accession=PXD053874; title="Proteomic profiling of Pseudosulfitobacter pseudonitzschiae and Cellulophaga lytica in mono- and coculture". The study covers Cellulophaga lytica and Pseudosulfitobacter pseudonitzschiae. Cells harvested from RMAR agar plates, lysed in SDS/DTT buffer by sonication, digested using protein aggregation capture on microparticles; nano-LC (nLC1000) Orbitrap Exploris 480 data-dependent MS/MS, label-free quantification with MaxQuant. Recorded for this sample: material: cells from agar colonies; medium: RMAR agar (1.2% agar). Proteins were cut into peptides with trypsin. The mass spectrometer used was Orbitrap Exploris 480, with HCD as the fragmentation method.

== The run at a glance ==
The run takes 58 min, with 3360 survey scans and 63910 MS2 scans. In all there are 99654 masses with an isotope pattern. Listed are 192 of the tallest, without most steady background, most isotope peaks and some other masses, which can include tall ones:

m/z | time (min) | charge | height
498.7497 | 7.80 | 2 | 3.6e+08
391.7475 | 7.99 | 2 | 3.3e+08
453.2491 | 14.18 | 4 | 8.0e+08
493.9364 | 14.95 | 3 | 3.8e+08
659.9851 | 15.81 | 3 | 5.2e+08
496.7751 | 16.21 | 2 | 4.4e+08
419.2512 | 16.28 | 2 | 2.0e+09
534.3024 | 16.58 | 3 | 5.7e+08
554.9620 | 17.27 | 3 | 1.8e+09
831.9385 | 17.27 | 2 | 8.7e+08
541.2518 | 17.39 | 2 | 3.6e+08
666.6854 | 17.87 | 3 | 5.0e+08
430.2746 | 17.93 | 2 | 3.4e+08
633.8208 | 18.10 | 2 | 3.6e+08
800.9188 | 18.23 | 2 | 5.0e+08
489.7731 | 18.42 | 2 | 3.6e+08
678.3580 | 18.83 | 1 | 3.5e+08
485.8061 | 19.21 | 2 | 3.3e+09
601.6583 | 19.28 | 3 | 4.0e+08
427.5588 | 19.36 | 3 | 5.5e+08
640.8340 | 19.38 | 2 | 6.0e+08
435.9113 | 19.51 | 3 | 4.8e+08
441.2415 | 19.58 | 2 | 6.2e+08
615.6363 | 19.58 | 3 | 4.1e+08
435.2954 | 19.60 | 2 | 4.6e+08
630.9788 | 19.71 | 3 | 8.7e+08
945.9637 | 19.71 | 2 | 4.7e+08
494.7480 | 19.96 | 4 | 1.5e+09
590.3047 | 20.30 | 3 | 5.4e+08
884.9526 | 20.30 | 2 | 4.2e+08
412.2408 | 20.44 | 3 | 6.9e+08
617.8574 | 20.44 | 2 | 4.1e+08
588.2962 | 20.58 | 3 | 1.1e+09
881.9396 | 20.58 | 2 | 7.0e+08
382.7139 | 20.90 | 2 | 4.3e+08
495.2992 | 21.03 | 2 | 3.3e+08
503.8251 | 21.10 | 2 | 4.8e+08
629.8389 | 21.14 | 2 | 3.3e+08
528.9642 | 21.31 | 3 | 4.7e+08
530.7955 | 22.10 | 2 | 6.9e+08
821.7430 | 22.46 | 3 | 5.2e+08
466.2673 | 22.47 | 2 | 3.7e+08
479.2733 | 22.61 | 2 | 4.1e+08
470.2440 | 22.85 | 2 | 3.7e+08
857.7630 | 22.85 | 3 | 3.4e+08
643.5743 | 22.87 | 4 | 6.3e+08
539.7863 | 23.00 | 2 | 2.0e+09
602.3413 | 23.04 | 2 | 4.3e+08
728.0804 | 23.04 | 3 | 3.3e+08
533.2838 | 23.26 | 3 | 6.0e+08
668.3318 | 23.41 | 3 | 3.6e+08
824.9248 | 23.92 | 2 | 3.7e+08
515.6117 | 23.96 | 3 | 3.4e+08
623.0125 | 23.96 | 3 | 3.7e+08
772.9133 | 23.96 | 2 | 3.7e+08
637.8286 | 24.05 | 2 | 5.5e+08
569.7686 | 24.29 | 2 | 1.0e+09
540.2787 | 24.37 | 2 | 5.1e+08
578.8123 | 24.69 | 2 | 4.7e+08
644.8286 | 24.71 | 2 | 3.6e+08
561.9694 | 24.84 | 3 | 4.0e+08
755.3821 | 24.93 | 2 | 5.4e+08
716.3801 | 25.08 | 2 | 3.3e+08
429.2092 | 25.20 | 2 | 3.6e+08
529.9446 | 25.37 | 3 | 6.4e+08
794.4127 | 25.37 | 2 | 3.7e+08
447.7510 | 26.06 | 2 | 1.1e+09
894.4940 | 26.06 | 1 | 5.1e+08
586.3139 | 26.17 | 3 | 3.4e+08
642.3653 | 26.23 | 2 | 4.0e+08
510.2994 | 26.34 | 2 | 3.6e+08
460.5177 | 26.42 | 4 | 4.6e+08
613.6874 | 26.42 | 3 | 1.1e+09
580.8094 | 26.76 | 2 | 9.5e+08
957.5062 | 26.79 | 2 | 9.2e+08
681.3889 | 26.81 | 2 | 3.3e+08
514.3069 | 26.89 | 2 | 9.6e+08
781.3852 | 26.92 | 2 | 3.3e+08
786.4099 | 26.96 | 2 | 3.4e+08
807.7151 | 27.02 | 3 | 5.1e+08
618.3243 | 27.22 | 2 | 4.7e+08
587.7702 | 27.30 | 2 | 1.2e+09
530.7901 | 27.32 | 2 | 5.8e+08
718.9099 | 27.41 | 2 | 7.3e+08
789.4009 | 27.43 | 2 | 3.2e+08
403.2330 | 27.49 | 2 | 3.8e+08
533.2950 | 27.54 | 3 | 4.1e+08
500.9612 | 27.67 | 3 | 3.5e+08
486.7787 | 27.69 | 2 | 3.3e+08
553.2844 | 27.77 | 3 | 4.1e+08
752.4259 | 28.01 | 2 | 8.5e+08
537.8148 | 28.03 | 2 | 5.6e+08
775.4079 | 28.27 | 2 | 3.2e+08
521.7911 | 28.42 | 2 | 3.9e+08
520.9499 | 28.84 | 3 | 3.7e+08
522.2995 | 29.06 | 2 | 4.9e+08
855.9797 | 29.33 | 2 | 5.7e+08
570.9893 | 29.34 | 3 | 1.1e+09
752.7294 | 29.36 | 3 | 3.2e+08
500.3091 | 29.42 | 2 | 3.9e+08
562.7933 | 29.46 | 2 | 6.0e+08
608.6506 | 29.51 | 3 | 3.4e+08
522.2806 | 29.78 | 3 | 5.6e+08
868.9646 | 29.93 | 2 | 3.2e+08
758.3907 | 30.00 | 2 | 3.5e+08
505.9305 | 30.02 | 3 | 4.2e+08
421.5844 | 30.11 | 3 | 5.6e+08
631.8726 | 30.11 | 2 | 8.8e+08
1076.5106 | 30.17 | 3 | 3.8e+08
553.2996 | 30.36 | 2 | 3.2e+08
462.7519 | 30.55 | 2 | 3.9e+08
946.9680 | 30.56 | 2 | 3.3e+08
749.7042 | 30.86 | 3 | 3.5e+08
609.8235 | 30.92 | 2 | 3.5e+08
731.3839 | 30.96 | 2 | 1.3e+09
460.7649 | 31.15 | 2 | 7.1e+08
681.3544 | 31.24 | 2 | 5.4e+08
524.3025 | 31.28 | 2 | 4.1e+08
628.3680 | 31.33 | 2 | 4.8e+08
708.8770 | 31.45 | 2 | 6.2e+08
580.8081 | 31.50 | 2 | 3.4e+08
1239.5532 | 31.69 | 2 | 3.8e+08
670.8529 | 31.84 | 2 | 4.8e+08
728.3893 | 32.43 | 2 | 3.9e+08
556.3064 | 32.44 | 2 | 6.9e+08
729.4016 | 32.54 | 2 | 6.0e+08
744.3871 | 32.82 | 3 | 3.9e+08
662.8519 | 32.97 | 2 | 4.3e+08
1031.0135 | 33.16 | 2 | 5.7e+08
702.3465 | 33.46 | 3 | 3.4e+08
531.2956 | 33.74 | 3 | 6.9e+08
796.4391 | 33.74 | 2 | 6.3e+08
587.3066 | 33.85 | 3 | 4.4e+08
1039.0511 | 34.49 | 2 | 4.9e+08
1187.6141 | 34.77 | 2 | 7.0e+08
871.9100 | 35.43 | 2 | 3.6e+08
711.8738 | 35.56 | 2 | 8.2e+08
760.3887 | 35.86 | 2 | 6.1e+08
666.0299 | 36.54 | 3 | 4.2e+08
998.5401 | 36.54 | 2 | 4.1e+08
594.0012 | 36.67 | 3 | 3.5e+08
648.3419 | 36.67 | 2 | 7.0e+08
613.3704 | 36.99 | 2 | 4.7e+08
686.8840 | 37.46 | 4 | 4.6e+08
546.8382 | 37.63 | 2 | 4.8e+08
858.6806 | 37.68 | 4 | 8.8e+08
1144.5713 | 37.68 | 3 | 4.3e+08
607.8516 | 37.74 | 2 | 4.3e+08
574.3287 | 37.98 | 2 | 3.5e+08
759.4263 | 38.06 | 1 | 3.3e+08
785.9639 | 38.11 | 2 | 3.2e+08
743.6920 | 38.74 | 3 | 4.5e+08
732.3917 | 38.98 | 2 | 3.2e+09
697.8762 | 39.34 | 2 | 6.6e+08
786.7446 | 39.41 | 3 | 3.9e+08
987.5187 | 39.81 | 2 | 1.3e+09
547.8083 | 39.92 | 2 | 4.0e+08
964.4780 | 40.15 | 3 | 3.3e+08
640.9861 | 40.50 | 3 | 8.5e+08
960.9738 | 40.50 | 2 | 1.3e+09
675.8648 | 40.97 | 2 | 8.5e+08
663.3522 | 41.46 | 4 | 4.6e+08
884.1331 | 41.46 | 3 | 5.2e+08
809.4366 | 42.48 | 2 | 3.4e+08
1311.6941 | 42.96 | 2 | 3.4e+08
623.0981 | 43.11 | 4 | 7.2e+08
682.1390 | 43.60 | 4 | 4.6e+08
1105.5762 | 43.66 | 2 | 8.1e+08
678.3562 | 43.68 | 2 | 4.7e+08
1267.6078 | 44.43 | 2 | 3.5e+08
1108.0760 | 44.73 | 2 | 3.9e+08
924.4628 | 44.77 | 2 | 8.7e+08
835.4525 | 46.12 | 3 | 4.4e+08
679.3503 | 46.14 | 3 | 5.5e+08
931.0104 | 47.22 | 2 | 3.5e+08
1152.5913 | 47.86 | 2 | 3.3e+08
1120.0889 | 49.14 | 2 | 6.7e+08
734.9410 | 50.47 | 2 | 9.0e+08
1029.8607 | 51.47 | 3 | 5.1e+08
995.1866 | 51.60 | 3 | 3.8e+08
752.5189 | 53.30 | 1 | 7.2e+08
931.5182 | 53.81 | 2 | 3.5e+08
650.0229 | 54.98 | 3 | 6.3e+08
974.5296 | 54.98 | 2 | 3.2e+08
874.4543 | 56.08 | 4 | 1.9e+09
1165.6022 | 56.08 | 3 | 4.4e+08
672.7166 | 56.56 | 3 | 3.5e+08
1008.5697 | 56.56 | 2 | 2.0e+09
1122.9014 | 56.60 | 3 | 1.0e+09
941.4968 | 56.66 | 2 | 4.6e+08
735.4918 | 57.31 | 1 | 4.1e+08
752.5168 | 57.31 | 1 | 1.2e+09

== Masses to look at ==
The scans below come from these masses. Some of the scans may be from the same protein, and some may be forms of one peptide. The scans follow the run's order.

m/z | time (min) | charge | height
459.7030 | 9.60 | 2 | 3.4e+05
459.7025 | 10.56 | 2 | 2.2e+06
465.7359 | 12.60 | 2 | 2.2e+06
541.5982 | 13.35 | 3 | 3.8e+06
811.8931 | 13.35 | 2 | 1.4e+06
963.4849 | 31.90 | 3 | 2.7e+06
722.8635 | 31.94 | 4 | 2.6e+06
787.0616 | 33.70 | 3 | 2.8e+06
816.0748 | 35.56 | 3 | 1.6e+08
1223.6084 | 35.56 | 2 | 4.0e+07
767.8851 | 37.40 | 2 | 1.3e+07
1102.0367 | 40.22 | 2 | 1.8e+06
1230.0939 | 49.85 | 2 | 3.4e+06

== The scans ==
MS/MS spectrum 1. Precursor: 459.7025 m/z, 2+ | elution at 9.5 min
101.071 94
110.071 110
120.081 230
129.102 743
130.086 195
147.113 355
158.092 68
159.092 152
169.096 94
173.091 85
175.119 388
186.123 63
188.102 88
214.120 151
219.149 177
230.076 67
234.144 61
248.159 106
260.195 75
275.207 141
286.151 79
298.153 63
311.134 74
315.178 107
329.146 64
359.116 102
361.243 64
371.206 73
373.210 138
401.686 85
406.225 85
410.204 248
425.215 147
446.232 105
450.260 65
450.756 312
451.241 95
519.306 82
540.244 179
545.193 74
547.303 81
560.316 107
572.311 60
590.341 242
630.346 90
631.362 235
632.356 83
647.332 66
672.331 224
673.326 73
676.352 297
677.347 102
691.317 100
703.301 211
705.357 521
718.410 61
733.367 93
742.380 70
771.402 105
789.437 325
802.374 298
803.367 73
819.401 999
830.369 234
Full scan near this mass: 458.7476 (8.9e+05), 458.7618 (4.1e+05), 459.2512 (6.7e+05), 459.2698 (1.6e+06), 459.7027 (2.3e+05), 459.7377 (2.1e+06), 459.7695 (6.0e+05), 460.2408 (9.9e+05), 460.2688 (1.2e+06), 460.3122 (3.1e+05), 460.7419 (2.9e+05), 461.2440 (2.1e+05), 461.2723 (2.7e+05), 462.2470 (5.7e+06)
Likeliest peptide: NTYDYSR [0.90]
Fragment annotation:
y1-NH3	158.09
y1	175.12
a2	188.10
y3	425.22
y4	540.24
y5	703.30

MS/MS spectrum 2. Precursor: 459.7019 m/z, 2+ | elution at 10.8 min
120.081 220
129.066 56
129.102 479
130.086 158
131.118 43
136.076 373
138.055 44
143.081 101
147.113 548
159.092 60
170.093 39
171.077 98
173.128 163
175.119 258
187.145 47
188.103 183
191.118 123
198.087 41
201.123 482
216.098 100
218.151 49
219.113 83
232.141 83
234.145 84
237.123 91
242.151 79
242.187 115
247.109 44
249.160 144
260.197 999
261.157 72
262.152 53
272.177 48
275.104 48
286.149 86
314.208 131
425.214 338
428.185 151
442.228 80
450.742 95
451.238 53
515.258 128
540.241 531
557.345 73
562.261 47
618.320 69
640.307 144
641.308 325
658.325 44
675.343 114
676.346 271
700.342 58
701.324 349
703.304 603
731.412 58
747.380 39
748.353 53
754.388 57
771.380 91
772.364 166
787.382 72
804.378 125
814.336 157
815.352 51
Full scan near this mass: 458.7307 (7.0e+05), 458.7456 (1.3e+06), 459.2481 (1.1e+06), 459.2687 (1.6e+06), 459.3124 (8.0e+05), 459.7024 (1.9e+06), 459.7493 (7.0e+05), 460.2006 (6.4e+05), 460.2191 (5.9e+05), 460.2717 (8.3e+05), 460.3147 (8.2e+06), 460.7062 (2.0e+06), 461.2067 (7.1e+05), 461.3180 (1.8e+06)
Same precursor as scan 1. Shared peaks include scan 1's y1, y3, y4 and y5.
Likeliest peptide: NTYDYSR [0.99]
Fragment annotation:
imm(Y)	136.08
y1	175.12
a2	188.10
b2-H2O	198.09
b2	216.10
y2	262.15
y3	425.21
y4	540.24
y5	703.30

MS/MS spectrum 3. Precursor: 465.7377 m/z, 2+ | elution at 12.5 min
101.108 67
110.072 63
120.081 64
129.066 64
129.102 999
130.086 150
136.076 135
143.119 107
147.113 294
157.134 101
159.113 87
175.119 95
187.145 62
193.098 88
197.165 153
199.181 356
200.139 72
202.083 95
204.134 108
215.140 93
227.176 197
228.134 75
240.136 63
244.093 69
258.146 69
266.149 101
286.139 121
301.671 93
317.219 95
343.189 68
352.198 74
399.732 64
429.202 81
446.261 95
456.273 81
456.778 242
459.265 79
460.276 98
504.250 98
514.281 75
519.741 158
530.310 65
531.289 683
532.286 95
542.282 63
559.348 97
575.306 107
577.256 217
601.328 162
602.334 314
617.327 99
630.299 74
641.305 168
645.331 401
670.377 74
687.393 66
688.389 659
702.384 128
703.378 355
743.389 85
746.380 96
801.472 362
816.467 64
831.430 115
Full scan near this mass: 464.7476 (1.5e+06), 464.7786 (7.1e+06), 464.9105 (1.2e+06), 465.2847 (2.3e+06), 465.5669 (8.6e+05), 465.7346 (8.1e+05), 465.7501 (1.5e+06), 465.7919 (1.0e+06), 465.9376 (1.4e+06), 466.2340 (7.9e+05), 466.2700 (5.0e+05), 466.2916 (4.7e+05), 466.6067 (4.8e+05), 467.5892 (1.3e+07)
Likeliest peptide: DGLNPTASR [0.40]; or something else [0.60]
Fragment annotation:
y1	175.12
a3	258.15
y5^2	266.15
b3	286.14
y5	531.29
y6	645.33

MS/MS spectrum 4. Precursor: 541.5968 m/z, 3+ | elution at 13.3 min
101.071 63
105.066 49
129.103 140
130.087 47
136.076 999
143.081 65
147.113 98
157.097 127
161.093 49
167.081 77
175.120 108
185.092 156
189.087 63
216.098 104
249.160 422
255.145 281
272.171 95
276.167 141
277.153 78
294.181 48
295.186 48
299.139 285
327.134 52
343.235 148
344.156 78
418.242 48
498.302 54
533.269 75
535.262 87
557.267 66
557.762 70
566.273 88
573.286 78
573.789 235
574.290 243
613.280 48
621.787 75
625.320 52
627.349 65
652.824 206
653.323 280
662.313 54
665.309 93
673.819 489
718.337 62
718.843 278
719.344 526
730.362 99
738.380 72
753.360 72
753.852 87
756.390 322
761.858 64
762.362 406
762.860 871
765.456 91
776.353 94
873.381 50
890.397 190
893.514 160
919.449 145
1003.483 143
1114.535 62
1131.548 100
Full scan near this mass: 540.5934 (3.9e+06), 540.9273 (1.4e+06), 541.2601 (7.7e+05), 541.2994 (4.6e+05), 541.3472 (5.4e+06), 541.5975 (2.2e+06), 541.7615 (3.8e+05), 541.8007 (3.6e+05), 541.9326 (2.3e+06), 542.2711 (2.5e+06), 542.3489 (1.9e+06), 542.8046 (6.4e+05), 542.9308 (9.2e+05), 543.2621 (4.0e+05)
Likeliest peptide: YLSQQLNNEDDRK [0.99]
Fragment annotation:
imm(Q)	101.07
y1-H2O	129.10
y1-NH3	130.09
imm(Y)	136.08
y1	147.11
a2	249.16
b2	277.15
internal SQQ	344.16
y3	418.24
y4	533.27
y9-H2O^2	557.27
y9-NH3^2	557.76
y9^2	566.27
y10-NH3^2	621.79
y5	662.31
y11-NH3^2	665.31
y11^2	673.82
y12^2	730.36
y6	776.35
y7	890.40
y8	1003.48
y9	1131.55

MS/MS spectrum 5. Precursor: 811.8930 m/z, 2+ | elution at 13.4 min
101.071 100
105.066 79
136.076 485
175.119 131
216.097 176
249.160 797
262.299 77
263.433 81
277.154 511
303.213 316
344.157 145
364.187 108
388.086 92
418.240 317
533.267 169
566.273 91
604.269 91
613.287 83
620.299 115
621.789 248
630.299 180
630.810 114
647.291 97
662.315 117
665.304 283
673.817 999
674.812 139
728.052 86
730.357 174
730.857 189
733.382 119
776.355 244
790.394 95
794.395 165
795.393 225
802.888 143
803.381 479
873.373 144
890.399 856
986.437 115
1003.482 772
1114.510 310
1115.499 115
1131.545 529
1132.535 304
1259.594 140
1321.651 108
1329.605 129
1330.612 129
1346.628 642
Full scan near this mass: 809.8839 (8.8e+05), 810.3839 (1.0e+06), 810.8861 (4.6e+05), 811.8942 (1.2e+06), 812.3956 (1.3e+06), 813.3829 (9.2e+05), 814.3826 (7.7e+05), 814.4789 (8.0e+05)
Same neutral mass as scan 4, in a different charge state and at about the same time. Recurring here: scan 4's y5, y6, y7, y8, y9, y9^2, y11^2 and y12^2.
Likeliest peptide: YLSQQLNNEDDRK [0.99]
Fragment annotation:
imm(Q)	101.07
imm(Y)	136.08
internal SQ	216.10
a2	249.16
b2	277.15
y2	303.21
internal SQQ	344.16
b3	364.19
y3	418.24
y4	533.27
y9^2	566.27
b5	620.30
y10-NH3^2	621.79
y10^2	630.30
y5	662.32
y11-NH3^2	665.30
y11^2	673.82
y12^2	730.36
y12^2 13C	730.86
b6	733.38
y6	776.36
prec-H2O^2	802.89
prec-NH3^2	803.38
y7-NH3	873.37
y7	890.40
y8-NH3	986.44
y8	1003.48
y9-NH3	1114.51
y9	1131.55
y10	1259.59
y11-NH3	1329.61
y11-NH3 13C	1330.61
y11	1346.63

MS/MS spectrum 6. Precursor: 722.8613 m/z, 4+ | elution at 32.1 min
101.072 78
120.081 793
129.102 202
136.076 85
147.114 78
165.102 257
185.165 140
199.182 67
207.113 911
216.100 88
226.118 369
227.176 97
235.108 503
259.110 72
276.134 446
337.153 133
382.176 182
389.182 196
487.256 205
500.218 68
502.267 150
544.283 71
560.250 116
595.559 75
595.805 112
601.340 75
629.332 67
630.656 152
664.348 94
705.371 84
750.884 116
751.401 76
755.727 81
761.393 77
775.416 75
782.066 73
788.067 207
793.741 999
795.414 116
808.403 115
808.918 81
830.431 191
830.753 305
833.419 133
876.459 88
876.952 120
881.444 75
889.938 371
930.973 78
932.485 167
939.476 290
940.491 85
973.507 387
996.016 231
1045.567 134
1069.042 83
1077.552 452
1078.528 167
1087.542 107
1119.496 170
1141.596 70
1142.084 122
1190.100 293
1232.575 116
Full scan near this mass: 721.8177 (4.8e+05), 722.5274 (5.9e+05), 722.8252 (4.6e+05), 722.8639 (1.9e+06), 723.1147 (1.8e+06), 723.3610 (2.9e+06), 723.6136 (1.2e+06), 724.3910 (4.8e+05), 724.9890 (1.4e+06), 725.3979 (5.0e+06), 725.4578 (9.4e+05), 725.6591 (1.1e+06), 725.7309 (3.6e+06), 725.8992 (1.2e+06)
Likeliest peptide: SFFQPQYLVYDKDGLNPTASRENAK [0.99]
Fragment annotation:
imm(Q)	101.07
imm(F)	120.08
y1-H2O	129.10
imm(Y)	136.08
y1	147.11
a2	207.11
internal QP	226.12
b2	235.11
internal FQ	276.13
b3	382.18
internal PQY	389.18
y9^2	487.26
internal PQYL	502.27
y10^2	544.28
internal PQYLV	601.34
y12^2	629.33
y18^3	664.35
y14^2	750.88
y20^3	761.39
y7	775.42
y21^3	793.74
y15^2	808.40
y8	876.46
y16^2	889.94
y17-NH3^2	930.97
y17^2	939.48
y9	973.51
y18^2	996.02
y19-NH3^2	1069.04
y19^2	1077.55
y10	1087.54
y20^2	1141.60
y21^2	1190.10

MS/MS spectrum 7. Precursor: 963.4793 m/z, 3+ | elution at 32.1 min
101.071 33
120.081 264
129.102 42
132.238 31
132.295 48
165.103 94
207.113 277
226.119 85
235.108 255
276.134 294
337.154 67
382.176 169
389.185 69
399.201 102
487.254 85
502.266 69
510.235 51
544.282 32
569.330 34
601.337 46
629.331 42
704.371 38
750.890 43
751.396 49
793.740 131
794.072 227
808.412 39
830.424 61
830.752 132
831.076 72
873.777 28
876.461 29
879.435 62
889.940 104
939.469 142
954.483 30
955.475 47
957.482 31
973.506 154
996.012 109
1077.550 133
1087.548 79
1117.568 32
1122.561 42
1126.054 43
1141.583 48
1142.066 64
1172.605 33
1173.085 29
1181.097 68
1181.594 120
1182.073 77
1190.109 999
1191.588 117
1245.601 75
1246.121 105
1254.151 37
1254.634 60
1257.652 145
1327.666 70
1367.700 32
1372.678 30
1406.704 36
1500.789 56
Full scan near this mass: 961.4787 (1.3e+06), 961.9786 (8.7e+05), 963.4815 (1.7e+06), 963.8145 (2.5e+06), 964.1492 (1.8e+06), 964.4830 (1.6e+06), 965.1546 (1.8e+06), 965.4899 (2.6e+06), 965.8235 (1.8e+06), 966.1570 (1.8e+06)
Same neutral mass as scan 6, in a different charge state and at about the same time. Recurring here: that scan's y14^2, y15^2, y16^2, y17^2, y18^2, y19^2, y20^2 and y21^2.
Likeliest peptide: SFFQPQYLVYDKDGLNPTASRENAK [0.99]
Fragment annotation:
imm(Q)	101.07
imm(F)	120.08
y1-H2O	129.10
a2	207.11
internal QP	226.12
b2	235.11
internal FQ	276.13
b3	382.18
y9^2	487.25
internal PQYL	502.27
b4	510.24
y10^2	544.28
internal PQYLV	601.34
y12^2	629.33
y6	704.37
y14^2	750.89
y14^2 13C	751.40
y15^2	808.41
y8	876.46
y16^2	889.94
y17^2	939.47
prec-H2O^3	957.48
y9	973.51
y18^2	996.01
y19^2	1077.55
y10	1087.55
y20^2	1141.58
y21-H2O^2	1181.10
y21-NH3^2	1181.59
y21^2	1190.11
y22-NH3^2	1245.60
y22^2	1254.15
y12	1257.65
y23^2	1327.67
y13	1372.68
y14	1500.79

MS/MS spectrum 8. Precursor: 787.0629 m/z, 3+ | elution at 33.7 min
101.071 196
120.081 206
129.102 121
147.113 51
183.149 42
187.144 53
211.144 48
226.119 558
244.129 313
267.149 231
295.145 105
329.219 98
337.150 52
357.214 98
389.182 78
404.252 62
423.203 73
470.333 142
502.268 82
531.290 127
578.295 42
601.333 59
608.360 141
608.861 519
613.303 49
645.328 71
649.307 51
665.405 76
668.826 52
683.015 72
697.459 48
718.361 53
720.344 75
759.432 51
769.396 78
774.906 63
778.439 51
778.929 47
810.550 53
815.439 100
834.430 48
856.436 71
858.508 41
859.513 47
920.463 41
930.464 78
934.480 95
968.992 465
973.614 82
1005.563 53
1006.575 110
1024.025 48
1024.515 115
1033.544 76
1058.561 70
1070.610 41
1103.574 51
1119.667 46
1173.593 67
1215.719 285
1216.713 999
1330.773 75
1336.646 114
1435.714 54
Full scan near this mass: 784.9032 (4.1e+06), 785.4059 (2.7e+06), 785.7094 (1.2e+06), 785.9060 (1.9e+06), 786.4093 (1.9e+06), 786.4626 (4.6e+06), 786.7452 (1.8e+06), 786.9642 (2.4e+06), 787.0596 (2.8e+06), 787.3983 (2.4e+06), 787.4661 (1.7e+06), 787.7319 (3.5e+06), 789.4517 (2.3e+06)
Likeliest peptide: FFQPQYLVYDKDGLNPTASR [0.99]
Fragment annotation:
imm(Q)	101.07
imm(F)	120.08
a2	267.15
b2	295.15
internal PQY	389.18
b3	423.20
internal PQYL	502.27
y5	531.29
y11-H2O^2	578.30
internal PQYLV	601.33
y6	645.33
y12^2	668.83
y13^2	718.36
y14^2	774.91
y8	815.44
y15^2	856.44
y16^2	920.46
y9	930.46
y17^2	968.99
y18-H2O^2	1024.03
y18-NH3^2	1024.52
y10	1058.56
y11	1173.59
y12	1336.65
y13	1435.71

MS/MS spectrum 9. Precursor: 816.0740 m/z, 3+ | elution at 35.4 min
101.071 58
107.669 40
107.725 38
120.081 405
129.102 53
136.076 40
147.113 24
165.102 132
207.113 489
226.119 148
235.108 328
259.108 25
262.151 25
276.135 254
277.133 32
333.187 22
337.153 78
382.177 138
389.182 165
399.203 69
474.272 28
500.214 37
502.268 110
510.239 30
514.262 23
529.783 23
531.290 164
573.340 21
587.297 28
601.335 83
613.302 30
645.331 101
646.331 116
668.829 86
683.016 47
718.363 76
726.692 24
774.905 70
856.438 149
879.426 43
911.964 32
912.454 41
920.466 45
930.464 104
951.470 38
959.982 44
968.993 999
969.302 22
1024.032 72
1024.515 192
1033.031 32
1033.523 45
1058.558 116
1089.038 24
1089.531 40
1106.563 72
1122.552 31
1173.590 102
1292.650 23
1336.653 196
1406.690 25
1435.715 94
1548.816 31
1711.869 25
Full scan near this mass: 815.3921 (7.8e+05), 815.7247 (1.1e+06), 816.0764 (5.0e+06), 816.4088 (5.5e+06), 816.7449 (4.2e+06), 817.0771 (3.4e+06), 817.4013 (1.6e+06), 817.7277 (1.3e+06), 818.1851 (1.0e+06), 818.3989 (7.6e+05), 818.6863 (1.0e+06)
Compared with scan 8, the neutral mass is about 87.03 Da heavier. Shared peaks include that scan's y12, y12^2, y13, y13^2, y14^2, y15^2, y16^2 and y17^2. Shifted by that mass: scan 8's b2 to 382.18 (b3 here), b3 to 510.24 (b4 here).
Likeliest peptide: SFFQPQYLVYDKDGLNPTASR [0.99]
Fragment annotation:
imm(Q)	101.07
imm(F)	120.08
imm(Y)	136.08
a2	207.11
internal QP	226.12
b2	235.11
y2	262.15
internal FQ	276.14
y3	333.19
b3	382.18
internal PQY	389.18
internal PQYL	502.27
b4	510.24
y5-NH3	514.26
y10^2	529.78
y5	531.29
y11^2	587.30
internal PQYLV	601.34
y6	645.33
y12^2	668.83
y13^2	718.36
y14^2	774.91
y15^2	856.44
y9-H2O	912.45
y16^2	920.47
y9	930.46
y17-H2O^2	959.98
y17^2	968.99
y18-NH3^2	1024.52
y18^2	1033.03
y10	1058.56
y19^2	1106.56
y11	1173.59
y12	1336.65
y13	1435.72
y14	1548.82
y15	1711.87

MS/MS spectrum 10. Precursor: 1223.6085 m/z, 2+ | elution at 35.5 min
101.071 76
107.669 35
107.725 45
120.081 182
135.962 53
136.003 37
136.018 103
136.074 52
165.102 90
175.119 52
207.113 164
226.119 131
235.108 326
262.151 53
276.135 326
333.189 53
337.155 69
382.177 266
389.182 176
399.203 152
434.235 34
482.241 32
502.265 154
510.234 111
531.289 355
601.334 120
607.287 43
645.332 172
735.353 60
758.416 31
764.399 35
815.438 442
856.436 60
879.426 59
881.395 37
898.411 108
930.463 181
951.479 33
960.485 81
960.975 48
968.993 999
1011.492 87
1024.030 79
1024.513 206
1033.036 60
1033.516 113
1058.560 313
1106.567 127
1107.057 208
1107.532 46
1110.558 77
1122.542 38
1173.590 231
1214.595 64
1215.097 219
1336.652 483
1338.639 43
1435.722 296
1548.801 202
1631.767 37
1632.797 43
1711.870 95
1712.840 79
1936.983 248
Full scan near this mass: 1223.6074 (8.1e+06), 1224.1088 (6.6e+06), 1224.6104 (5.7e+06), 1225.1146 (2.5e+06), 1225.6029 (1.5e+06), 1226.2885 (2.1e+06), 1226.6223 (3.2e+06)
The same neutral mass as scan 9, in a different charge state and at about the same time. Recurring here: that scan's y11, y12, y13, y14, y15, y15^2, y17^2 and y19^2.
Likeliest peptide: SFFQPQYLVYDKDGLNPTASR [0.99]
Fragment annotation:
imm(Q)	101.07
imm(F)	120.08
imm(Y)	136.07
y1	175.12
a2	207.11
internal QP	226.12
b2	235.11
y2	262.15
internal FQ	276.14
y3	333.19
b3	382.18
internal PQY	389.18
y4	434.24
a4	482.24
internal PQYL	502.27
b4	510.23
y5	531.29
internal PQYLV	601.33
b5	607.29
y6	645.33
b6	735.35
y7	758.42
internal PQYLVY	764.40
y8	815.44
y15^2	856.44
b7	898.41
y9	930.46
y17-NH3^2	960.49
y17^2	968.99
b8	1011.49
y18-NH3^2	1024.51
y10	1058.56
y19^2	1106.57
b9	1110.56
y11	1173.59
prec-H2O^2	1214.60
prec-NH3^2	1215.10
y12	1336.65
y13	1435.72
y14	1548.80
b13	1631.77
y15	1711.87
y17	1936.98

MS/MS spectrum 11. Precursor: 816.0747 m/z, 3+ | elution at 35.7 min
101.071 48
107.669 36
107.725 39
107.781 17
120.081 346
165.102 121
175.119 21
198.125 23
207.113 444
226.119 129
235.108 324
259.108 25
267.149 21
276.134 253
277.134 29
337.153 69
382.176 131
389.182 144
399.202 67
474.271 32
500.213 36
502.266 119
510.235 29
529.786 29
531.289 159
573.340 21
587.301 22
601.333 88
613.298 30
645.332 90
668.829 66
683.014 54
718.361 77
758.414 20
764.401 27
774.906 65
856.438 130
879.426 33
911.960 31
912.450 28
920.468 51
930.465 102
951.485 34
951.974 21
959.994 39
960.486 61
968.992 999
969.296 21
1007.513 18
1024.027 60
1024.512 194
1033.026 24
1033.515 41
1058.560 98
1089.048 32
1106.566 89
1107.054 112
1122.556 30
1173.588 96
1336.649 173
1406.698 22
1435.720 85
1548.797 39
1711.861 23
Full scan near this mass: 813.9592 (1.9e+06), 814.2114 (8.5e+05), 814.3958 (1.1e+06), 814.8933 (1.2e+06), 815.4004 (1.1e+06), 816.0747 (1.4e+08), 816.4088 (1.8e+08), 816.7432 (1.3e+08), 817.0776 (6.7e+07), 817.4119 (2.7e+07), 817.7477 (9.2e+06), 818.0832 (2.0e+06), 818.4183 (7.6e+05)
The same neutral mass as scan 10, in a different charge state and at about the same time. Recurring here: that scan's y11, y12, y13, y14, y15, y15^2, y17^2 and y19^2.
Likeliest peptide: SFFQPQYLVYDKDGLNPTASR [0.99]
Fragment annotation:
imm(Q)	101.07
imm(F)	120.08
y1	175.12
internal QP-CO	198.13
a2	207.11
internal QP	226.12
b2	235.11
internal FQ	276.13
b3	382.18
internal PQY	389.18
internal PQYL	502.27
b4	510.24
y10^2	529.79
y5	531.29
y11^2	587.30
internal PQYLV	601.33
y6	645.33
y12^2	668.83
y13^2	718.36
y7	758.41
internal PQYLVY	764.40
y14^2	774.91
y15^2	856.44
y16-NH3^2	911.96
y9-H2O	912.45
y16^2	920.47
y9	930.47
y17-H2O^2	959.99
y17-NH3^2	960.49
y17^2	968.99
y18-NH3^2	1024.51
y18^2	1033.03
y10	1058.56
y19^2	1106.57
y11	1173.59
y12	1336.65
y13	1435.72
y14	1548.80
y15	1711.86

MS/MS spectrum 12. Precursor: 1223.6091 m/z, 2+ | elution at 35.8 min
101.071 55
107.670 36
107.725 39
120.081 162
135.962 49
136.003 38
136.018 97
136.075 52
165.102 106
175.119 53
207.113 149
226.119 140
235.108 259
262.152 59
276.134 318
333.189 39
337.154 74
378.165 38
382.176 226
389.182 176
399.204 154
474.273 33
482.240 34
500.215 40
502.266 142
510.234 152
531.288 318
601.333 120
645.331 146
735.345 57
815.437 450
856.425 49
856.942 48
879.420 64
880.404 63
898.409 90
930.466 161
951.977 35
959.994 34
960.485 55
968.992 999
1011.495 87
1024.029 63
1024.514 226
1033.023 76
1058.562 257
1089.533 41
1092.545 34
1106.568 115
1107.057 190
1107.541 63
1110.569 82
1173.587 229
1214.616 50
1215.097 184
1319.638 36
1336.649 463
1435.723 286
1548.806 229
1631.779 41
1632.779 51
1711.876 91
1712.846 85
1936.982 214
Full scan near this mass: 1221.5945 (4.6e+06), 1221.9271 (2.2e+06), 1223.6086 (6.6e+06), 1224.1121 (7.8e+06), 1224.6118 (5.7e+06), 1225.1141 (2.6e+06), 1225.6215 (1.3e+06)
Same precursor as scan 10 and at about the same time. Recurring here: scan 10's y11, y12, y13, y14, y15, y17, y17^2 and y19^2.
Likeliest peptide: SFFQPQYLVYDKDGLNPTASR [0.99]
Fragment annotation:
imm(Q)	101.07
imm(F)	120.08
imm(Y)	136.08
y1	175.12
a2	207.11
internal QP	226.12
b2	235.11
y2	262.15
internal FQ	276.13
y3	333.19
internal VYD	378.17
b3	382.18
internal PQY	389.18
a4	482.24
internal PQYL	502.27
b4	510.23
y5	531.29
internal PQYLV	601.33
y6	645.33
b6	735.35
y8	815.44
b7-H2O	880.40
b7	898.41
y9	930.47
y17-H2O^2	959.99
y17-NH3^2	960.49
y17^2	968.99
b8	1011.50
y18-H2O^2	1024.03
y18-NH3^2	1024.51
y18^2	1033.02
y10	1058.56
b9-H2O	1092.55
y19^2	1106.57
b9	1110.57
y11	1173.59
prec-H2O^2	1214.62
prec-NH3^2	1215.10
y12-NH3	1319.64
y12	1336.65
y13	1435.72
y14	1548.81
b13	1631.78
b13 13C	1632.78
y15	1711.88
y17	1936.98

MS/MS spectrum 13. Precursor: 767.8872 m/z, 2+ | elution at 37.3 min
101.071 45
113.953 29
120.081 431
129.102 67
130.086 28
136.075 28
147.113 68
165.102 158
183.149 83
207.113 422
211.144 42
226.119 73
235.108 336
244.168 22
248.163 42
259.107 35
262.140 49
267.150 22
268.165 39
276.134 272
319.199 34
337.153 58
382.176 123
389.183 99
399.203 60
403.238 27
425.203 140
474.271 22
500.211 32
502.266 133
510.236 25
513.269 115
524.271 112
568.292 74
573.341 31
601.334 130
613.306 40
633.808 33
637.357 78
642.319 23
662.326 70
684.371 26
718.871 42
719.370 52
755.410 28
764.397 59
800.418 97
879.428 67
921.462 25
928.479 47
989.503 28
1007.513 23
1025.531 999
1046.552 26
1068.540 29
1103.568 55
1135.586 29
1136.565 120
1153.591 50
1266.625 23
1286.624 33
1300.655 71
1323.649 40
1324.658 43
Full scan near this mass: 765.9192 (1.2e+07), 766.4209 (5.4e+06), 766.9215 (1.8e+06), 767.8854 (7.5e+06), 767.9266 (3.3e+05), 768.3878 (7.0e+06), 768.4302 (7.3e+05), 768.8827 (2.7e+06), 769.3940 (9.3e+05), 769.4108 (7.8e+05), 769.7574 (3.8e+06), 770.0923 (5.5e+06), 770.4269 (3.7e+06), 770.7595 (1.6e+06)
Against scan 9, the neutral mass is about 911.44 Da lighter. Recurring here: that scan's b2, b3 and b4. Shifted by that mass, divided by the ion's charge: scan 9's y10 to 147.11 (y1 here), y12 to 425.20 (y3 here), y13 to 524.27 (y4 here), y15 to 800.42 (y6 here), y17^2 to 513.27 (y8^2 here).
Likeliest peptide: SFFQPQYLVYDK [0.99]
Fragment annotation:
imm(Q)	101.07
imm(F)	120.08
y1-H2O	129.10
y1-NH3	130.09
imm(Y)	136.08
y1	147.11
a2	207.11
internal QP	226.12
b2	235.11
y2	262.14
internal FQ	276.13
b3	382.18
internal PQY	389.18
y3	425.20
internal PQYL	502.27
b4	510.24
y8^2	513.27
y4	524.27
y9-H2O^2	568.29
internal PQYLV	601.33
y5	637.36
y10-NH3^2	642.32
internal PQYLVY	764.40
y6	800.42
y7	928.48
y8-H2O	1007.51
y8	1025.53
y9-H2O	1135.59
y9-NH3	1136.57
y9	1153.59
y10	1300.66

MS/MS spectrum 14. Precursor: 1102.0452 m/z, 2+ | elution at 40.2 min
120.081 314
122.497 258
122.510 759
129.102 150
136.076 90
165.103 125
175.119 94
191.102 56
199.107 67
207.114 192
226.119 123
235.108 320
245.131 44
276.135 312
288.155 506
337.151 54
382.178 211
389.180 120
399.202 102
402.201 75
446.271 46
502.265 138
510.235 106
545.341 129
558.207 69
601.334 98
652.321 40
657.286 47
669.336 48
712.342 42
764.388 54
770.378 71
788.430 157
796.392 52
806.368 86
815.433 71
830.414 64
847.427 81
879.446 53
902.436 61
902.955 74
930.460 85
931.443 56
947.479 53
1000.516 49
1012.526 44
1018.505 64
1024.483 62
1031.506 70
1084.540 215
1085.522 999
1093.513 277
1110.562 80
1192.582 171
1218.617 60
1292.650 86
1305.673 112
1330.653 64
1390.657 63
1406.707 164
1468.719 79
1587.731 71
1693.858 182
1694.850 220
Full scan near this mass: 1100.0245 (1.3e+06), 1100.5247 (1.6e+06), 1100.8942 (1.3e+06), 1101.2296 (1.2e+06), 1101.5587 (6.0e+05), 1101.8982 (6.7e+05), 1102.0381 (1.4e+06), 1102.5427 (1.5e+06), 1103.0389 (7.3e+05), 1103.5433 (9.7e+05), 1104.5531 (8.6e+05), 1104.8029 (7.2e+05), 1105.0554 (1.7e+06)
Relative to scan 9, the neutral mass is about 243.12 Da lighter. Recurring here: that scan's b2, b3 and b4. Moved by the same mass: scan 9's y6 to 402.20 (y4 here), y10 to 815.43 (y8 here), y11 to 930.46 (y9 here), y12 to 1093.51 (y10 here), y13 to 1192.58 (y11 here).
Likeliest peptide: SFFQPQYLVYDKDGLNPTA [0.99]
Fragment annotation:
imm(F)	120.08
imm(Y)	136.08
y2	191.10
a2	207.11
b2	235.11
y3	288.16
b3	382.18
internal PQY	389.18
y4	402.20
internal PQYL	502.27
b4	510.24
internal PQYLV	601.33
y8	815.43
y15^2	847.43
y16-H2O^2	902.44
y16-NH3^2	902.96
y9	930.46
y10	1093.51
b9	1110.56
y11	1192.58
y12	1305.67
y13	1468.72
y15	1693.86
y15 13C	1694.85

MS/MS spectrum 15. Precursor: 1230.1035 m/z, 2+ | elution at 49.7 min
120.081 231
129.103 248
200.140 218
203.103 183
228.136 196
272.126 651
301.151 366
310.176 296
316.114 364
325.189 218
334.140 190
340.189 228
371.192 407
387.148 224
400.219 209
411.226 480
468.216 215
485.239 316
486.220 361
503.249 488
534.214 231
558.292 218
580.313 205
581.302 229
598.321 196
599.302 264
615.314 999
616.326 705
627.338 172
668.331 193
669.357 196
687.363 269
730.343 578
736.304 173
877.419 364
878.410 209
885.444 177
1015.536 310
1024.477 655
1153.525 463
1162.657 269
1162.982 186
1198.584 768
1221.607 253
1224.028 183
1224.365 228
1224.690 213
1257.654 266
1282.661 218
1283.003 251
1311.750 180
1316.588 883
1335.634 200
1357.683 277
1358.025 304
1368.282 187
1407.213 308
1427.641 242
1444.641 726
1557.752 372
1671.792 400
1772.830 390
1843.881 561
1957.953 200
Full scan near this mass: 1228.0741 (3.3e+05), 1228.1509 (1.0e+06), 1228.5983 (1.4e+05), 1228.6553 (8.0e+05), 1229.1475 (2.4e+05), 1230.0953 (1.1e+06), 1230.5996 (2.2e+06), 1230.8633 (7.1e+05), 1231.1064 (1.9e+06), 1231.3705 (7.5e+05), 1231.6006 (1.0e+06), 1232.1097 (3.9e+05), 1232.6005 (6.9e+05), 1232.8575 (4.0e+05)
Likeliest peptide: TTSVNIATNLQYEFFDGFTYK [0.90]
Fragment annotation:
imm(F)	120.08
y1-H2O	129.10
internal NI-CO	200.14
b2	203.10
internal NI	228.14
b3-H2O	272.13
internal SVN	301.15
y2	310.18
b4-H2O	371.19
internal NIAT	400.22
y3	411.23
b5-H2O	485.24
b5-NH3	486.22
b5	503.25
y4	558.29
b6-H2O	598.32
b6-NH3	599.30
y5	615.31
b6	616.33
b7-H2O	669.36
b7	687.36
y6	730.34
y7	877.42
y14-NH3^2	878.41
b9-NH3	885.44
b10	1015.54
y8	1024.48
y9	1153.53
y10	1316.59
y11-NH3	1427.64
y11	1444.64
y12	1557.75
y13	1671.79
y14	1772.83
y15	1843.88

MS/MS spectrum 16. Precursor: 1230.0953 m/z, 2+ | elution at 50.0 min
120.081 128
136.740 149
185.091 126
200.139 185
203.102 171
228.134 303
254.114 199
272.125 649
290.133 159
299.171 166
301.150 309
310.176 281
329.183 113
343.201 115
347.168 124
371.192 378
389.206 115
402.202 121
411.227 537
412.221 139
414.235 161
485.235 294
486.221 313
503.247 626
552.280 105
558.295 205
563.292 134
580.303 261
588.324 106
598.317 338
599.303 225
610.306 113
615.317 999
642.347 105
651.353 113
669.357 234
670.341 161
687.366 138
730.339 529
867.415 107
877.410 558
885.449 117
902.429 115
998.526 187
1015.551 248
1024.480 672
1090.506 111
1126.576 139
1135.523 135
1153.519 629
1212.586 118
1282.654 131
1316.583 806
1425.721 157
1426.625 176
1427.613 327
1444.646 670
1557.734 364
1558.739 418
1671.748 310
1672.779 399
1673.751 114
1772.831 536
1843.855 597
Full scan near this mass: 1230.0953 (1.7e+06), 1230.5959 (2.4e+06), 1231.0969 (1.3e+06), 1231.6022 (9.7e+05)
The same precursor as scan 15 and at about the same time. Recurring here: that scan's y7, y8, y9, y10, y11, y12, y14 and y15.
Likeliest peptide: TTSVNIATNLQYEFFDGFTYK [0.99]
Fragment annotation:
imm(F)	120.08
b2-H2O	185.09
internal NI-CO	200.14
b2	203.10
internal NI	228.13
b3-H2O	272.13
b3	290.13
internal NIA	299.17
internal SVN	301.15
y2	310.18
internal TNL	329.18
b4-H2O	371.19
b4	389.21
internal TSVN	402.20
y3	411.23
internal SVNI	414.24
b5-H2O	485.24
b5-NH3	486.22
b5	503.25
y4	558.30
b6-H2O	598.32
b6-NH3	599.30
y5	615.32
b7-H2O	669.36
b7-NH3	670.34
b7	687.37
y6	730.34
y7	877.41
b9-NH3	885.45
b10-NH3	998.53
b10	1015.55
y8	1024.48
b11-NH3	1126.58
y9-H2O	1135.52
y9	1153.52
y10	1316.58
y11-H2O	1426.63
y11-NH3	1427.61
y11	1444.65
y12	1557.73
y12 13C	1558.74
y13	1671.75
y14	1772.83
y15	1843.86

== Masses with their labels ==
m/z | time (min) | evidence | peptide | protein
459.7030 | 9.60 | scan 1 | NTYDYSR | TonB-dependent receptor plug (F0RI27)
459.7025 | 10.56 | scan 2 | NTYDYSR | TonB-dependent receptor plug (F0RI27)
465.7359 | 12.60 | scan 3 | DGLNPTASR (only a guess) | TonB-dependent receptor plug (F0RI27), if the peptide is right
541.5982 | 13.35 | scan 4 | YLSQQLNNEDDRK | TonB-dependent receptor plug (F0RI27)
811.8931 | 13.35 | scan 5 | YLSQQLNNEDDRK | TonB-dependent receptor plug (F0RI27)
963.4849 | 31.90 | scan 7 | SFFQPQYLVYDKDGLNPTASRENAK | TonB-dependent receptor plug (F0RI27)
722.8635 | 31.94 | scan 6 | SFFQPQYLVYDKDGLNPTASRENAK | TonB-dependent receptor plug (F0RI27)
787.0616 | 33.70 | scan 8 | FFQPQYLVYDKDGLNPTASR | TonB-dependent receptor plug (F0RI27)
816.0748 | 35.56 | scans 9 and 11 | SFFQPQYLVYDKDGLNPTASR | TonB-dependent receptor plug (F0RI27)
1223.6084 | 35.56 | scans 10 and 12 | SFFQPQYLVYDKDGLNPTASR | TonB-dependent receptor plug (F0RI27)
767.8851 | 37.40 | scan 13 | SFFQPQYLVYDK | TonB-dependent receptor plug (F0RI27)
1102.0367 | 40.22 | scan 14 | SFFQPQYLVYDKDGLNPTA | TonB-dependent receptor plug (F0RI27)
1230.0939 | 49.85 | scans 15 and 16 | TTSVNIATNLQYEFFDGFTYK | TonB-dependent receptor plug (F0RI27)

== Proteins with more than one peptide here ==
- Scans 1, 2, 4, 5, 6, 7, 8, 9, 10, 11, 12, 13, 14, 15 and 16: 8 peptides of TonB-dependent receptor plug (Celly_2491, F0RI27). These scans cover residues 415-448 and 454-485 of its 1027 residues. Scan 3 may belong here too.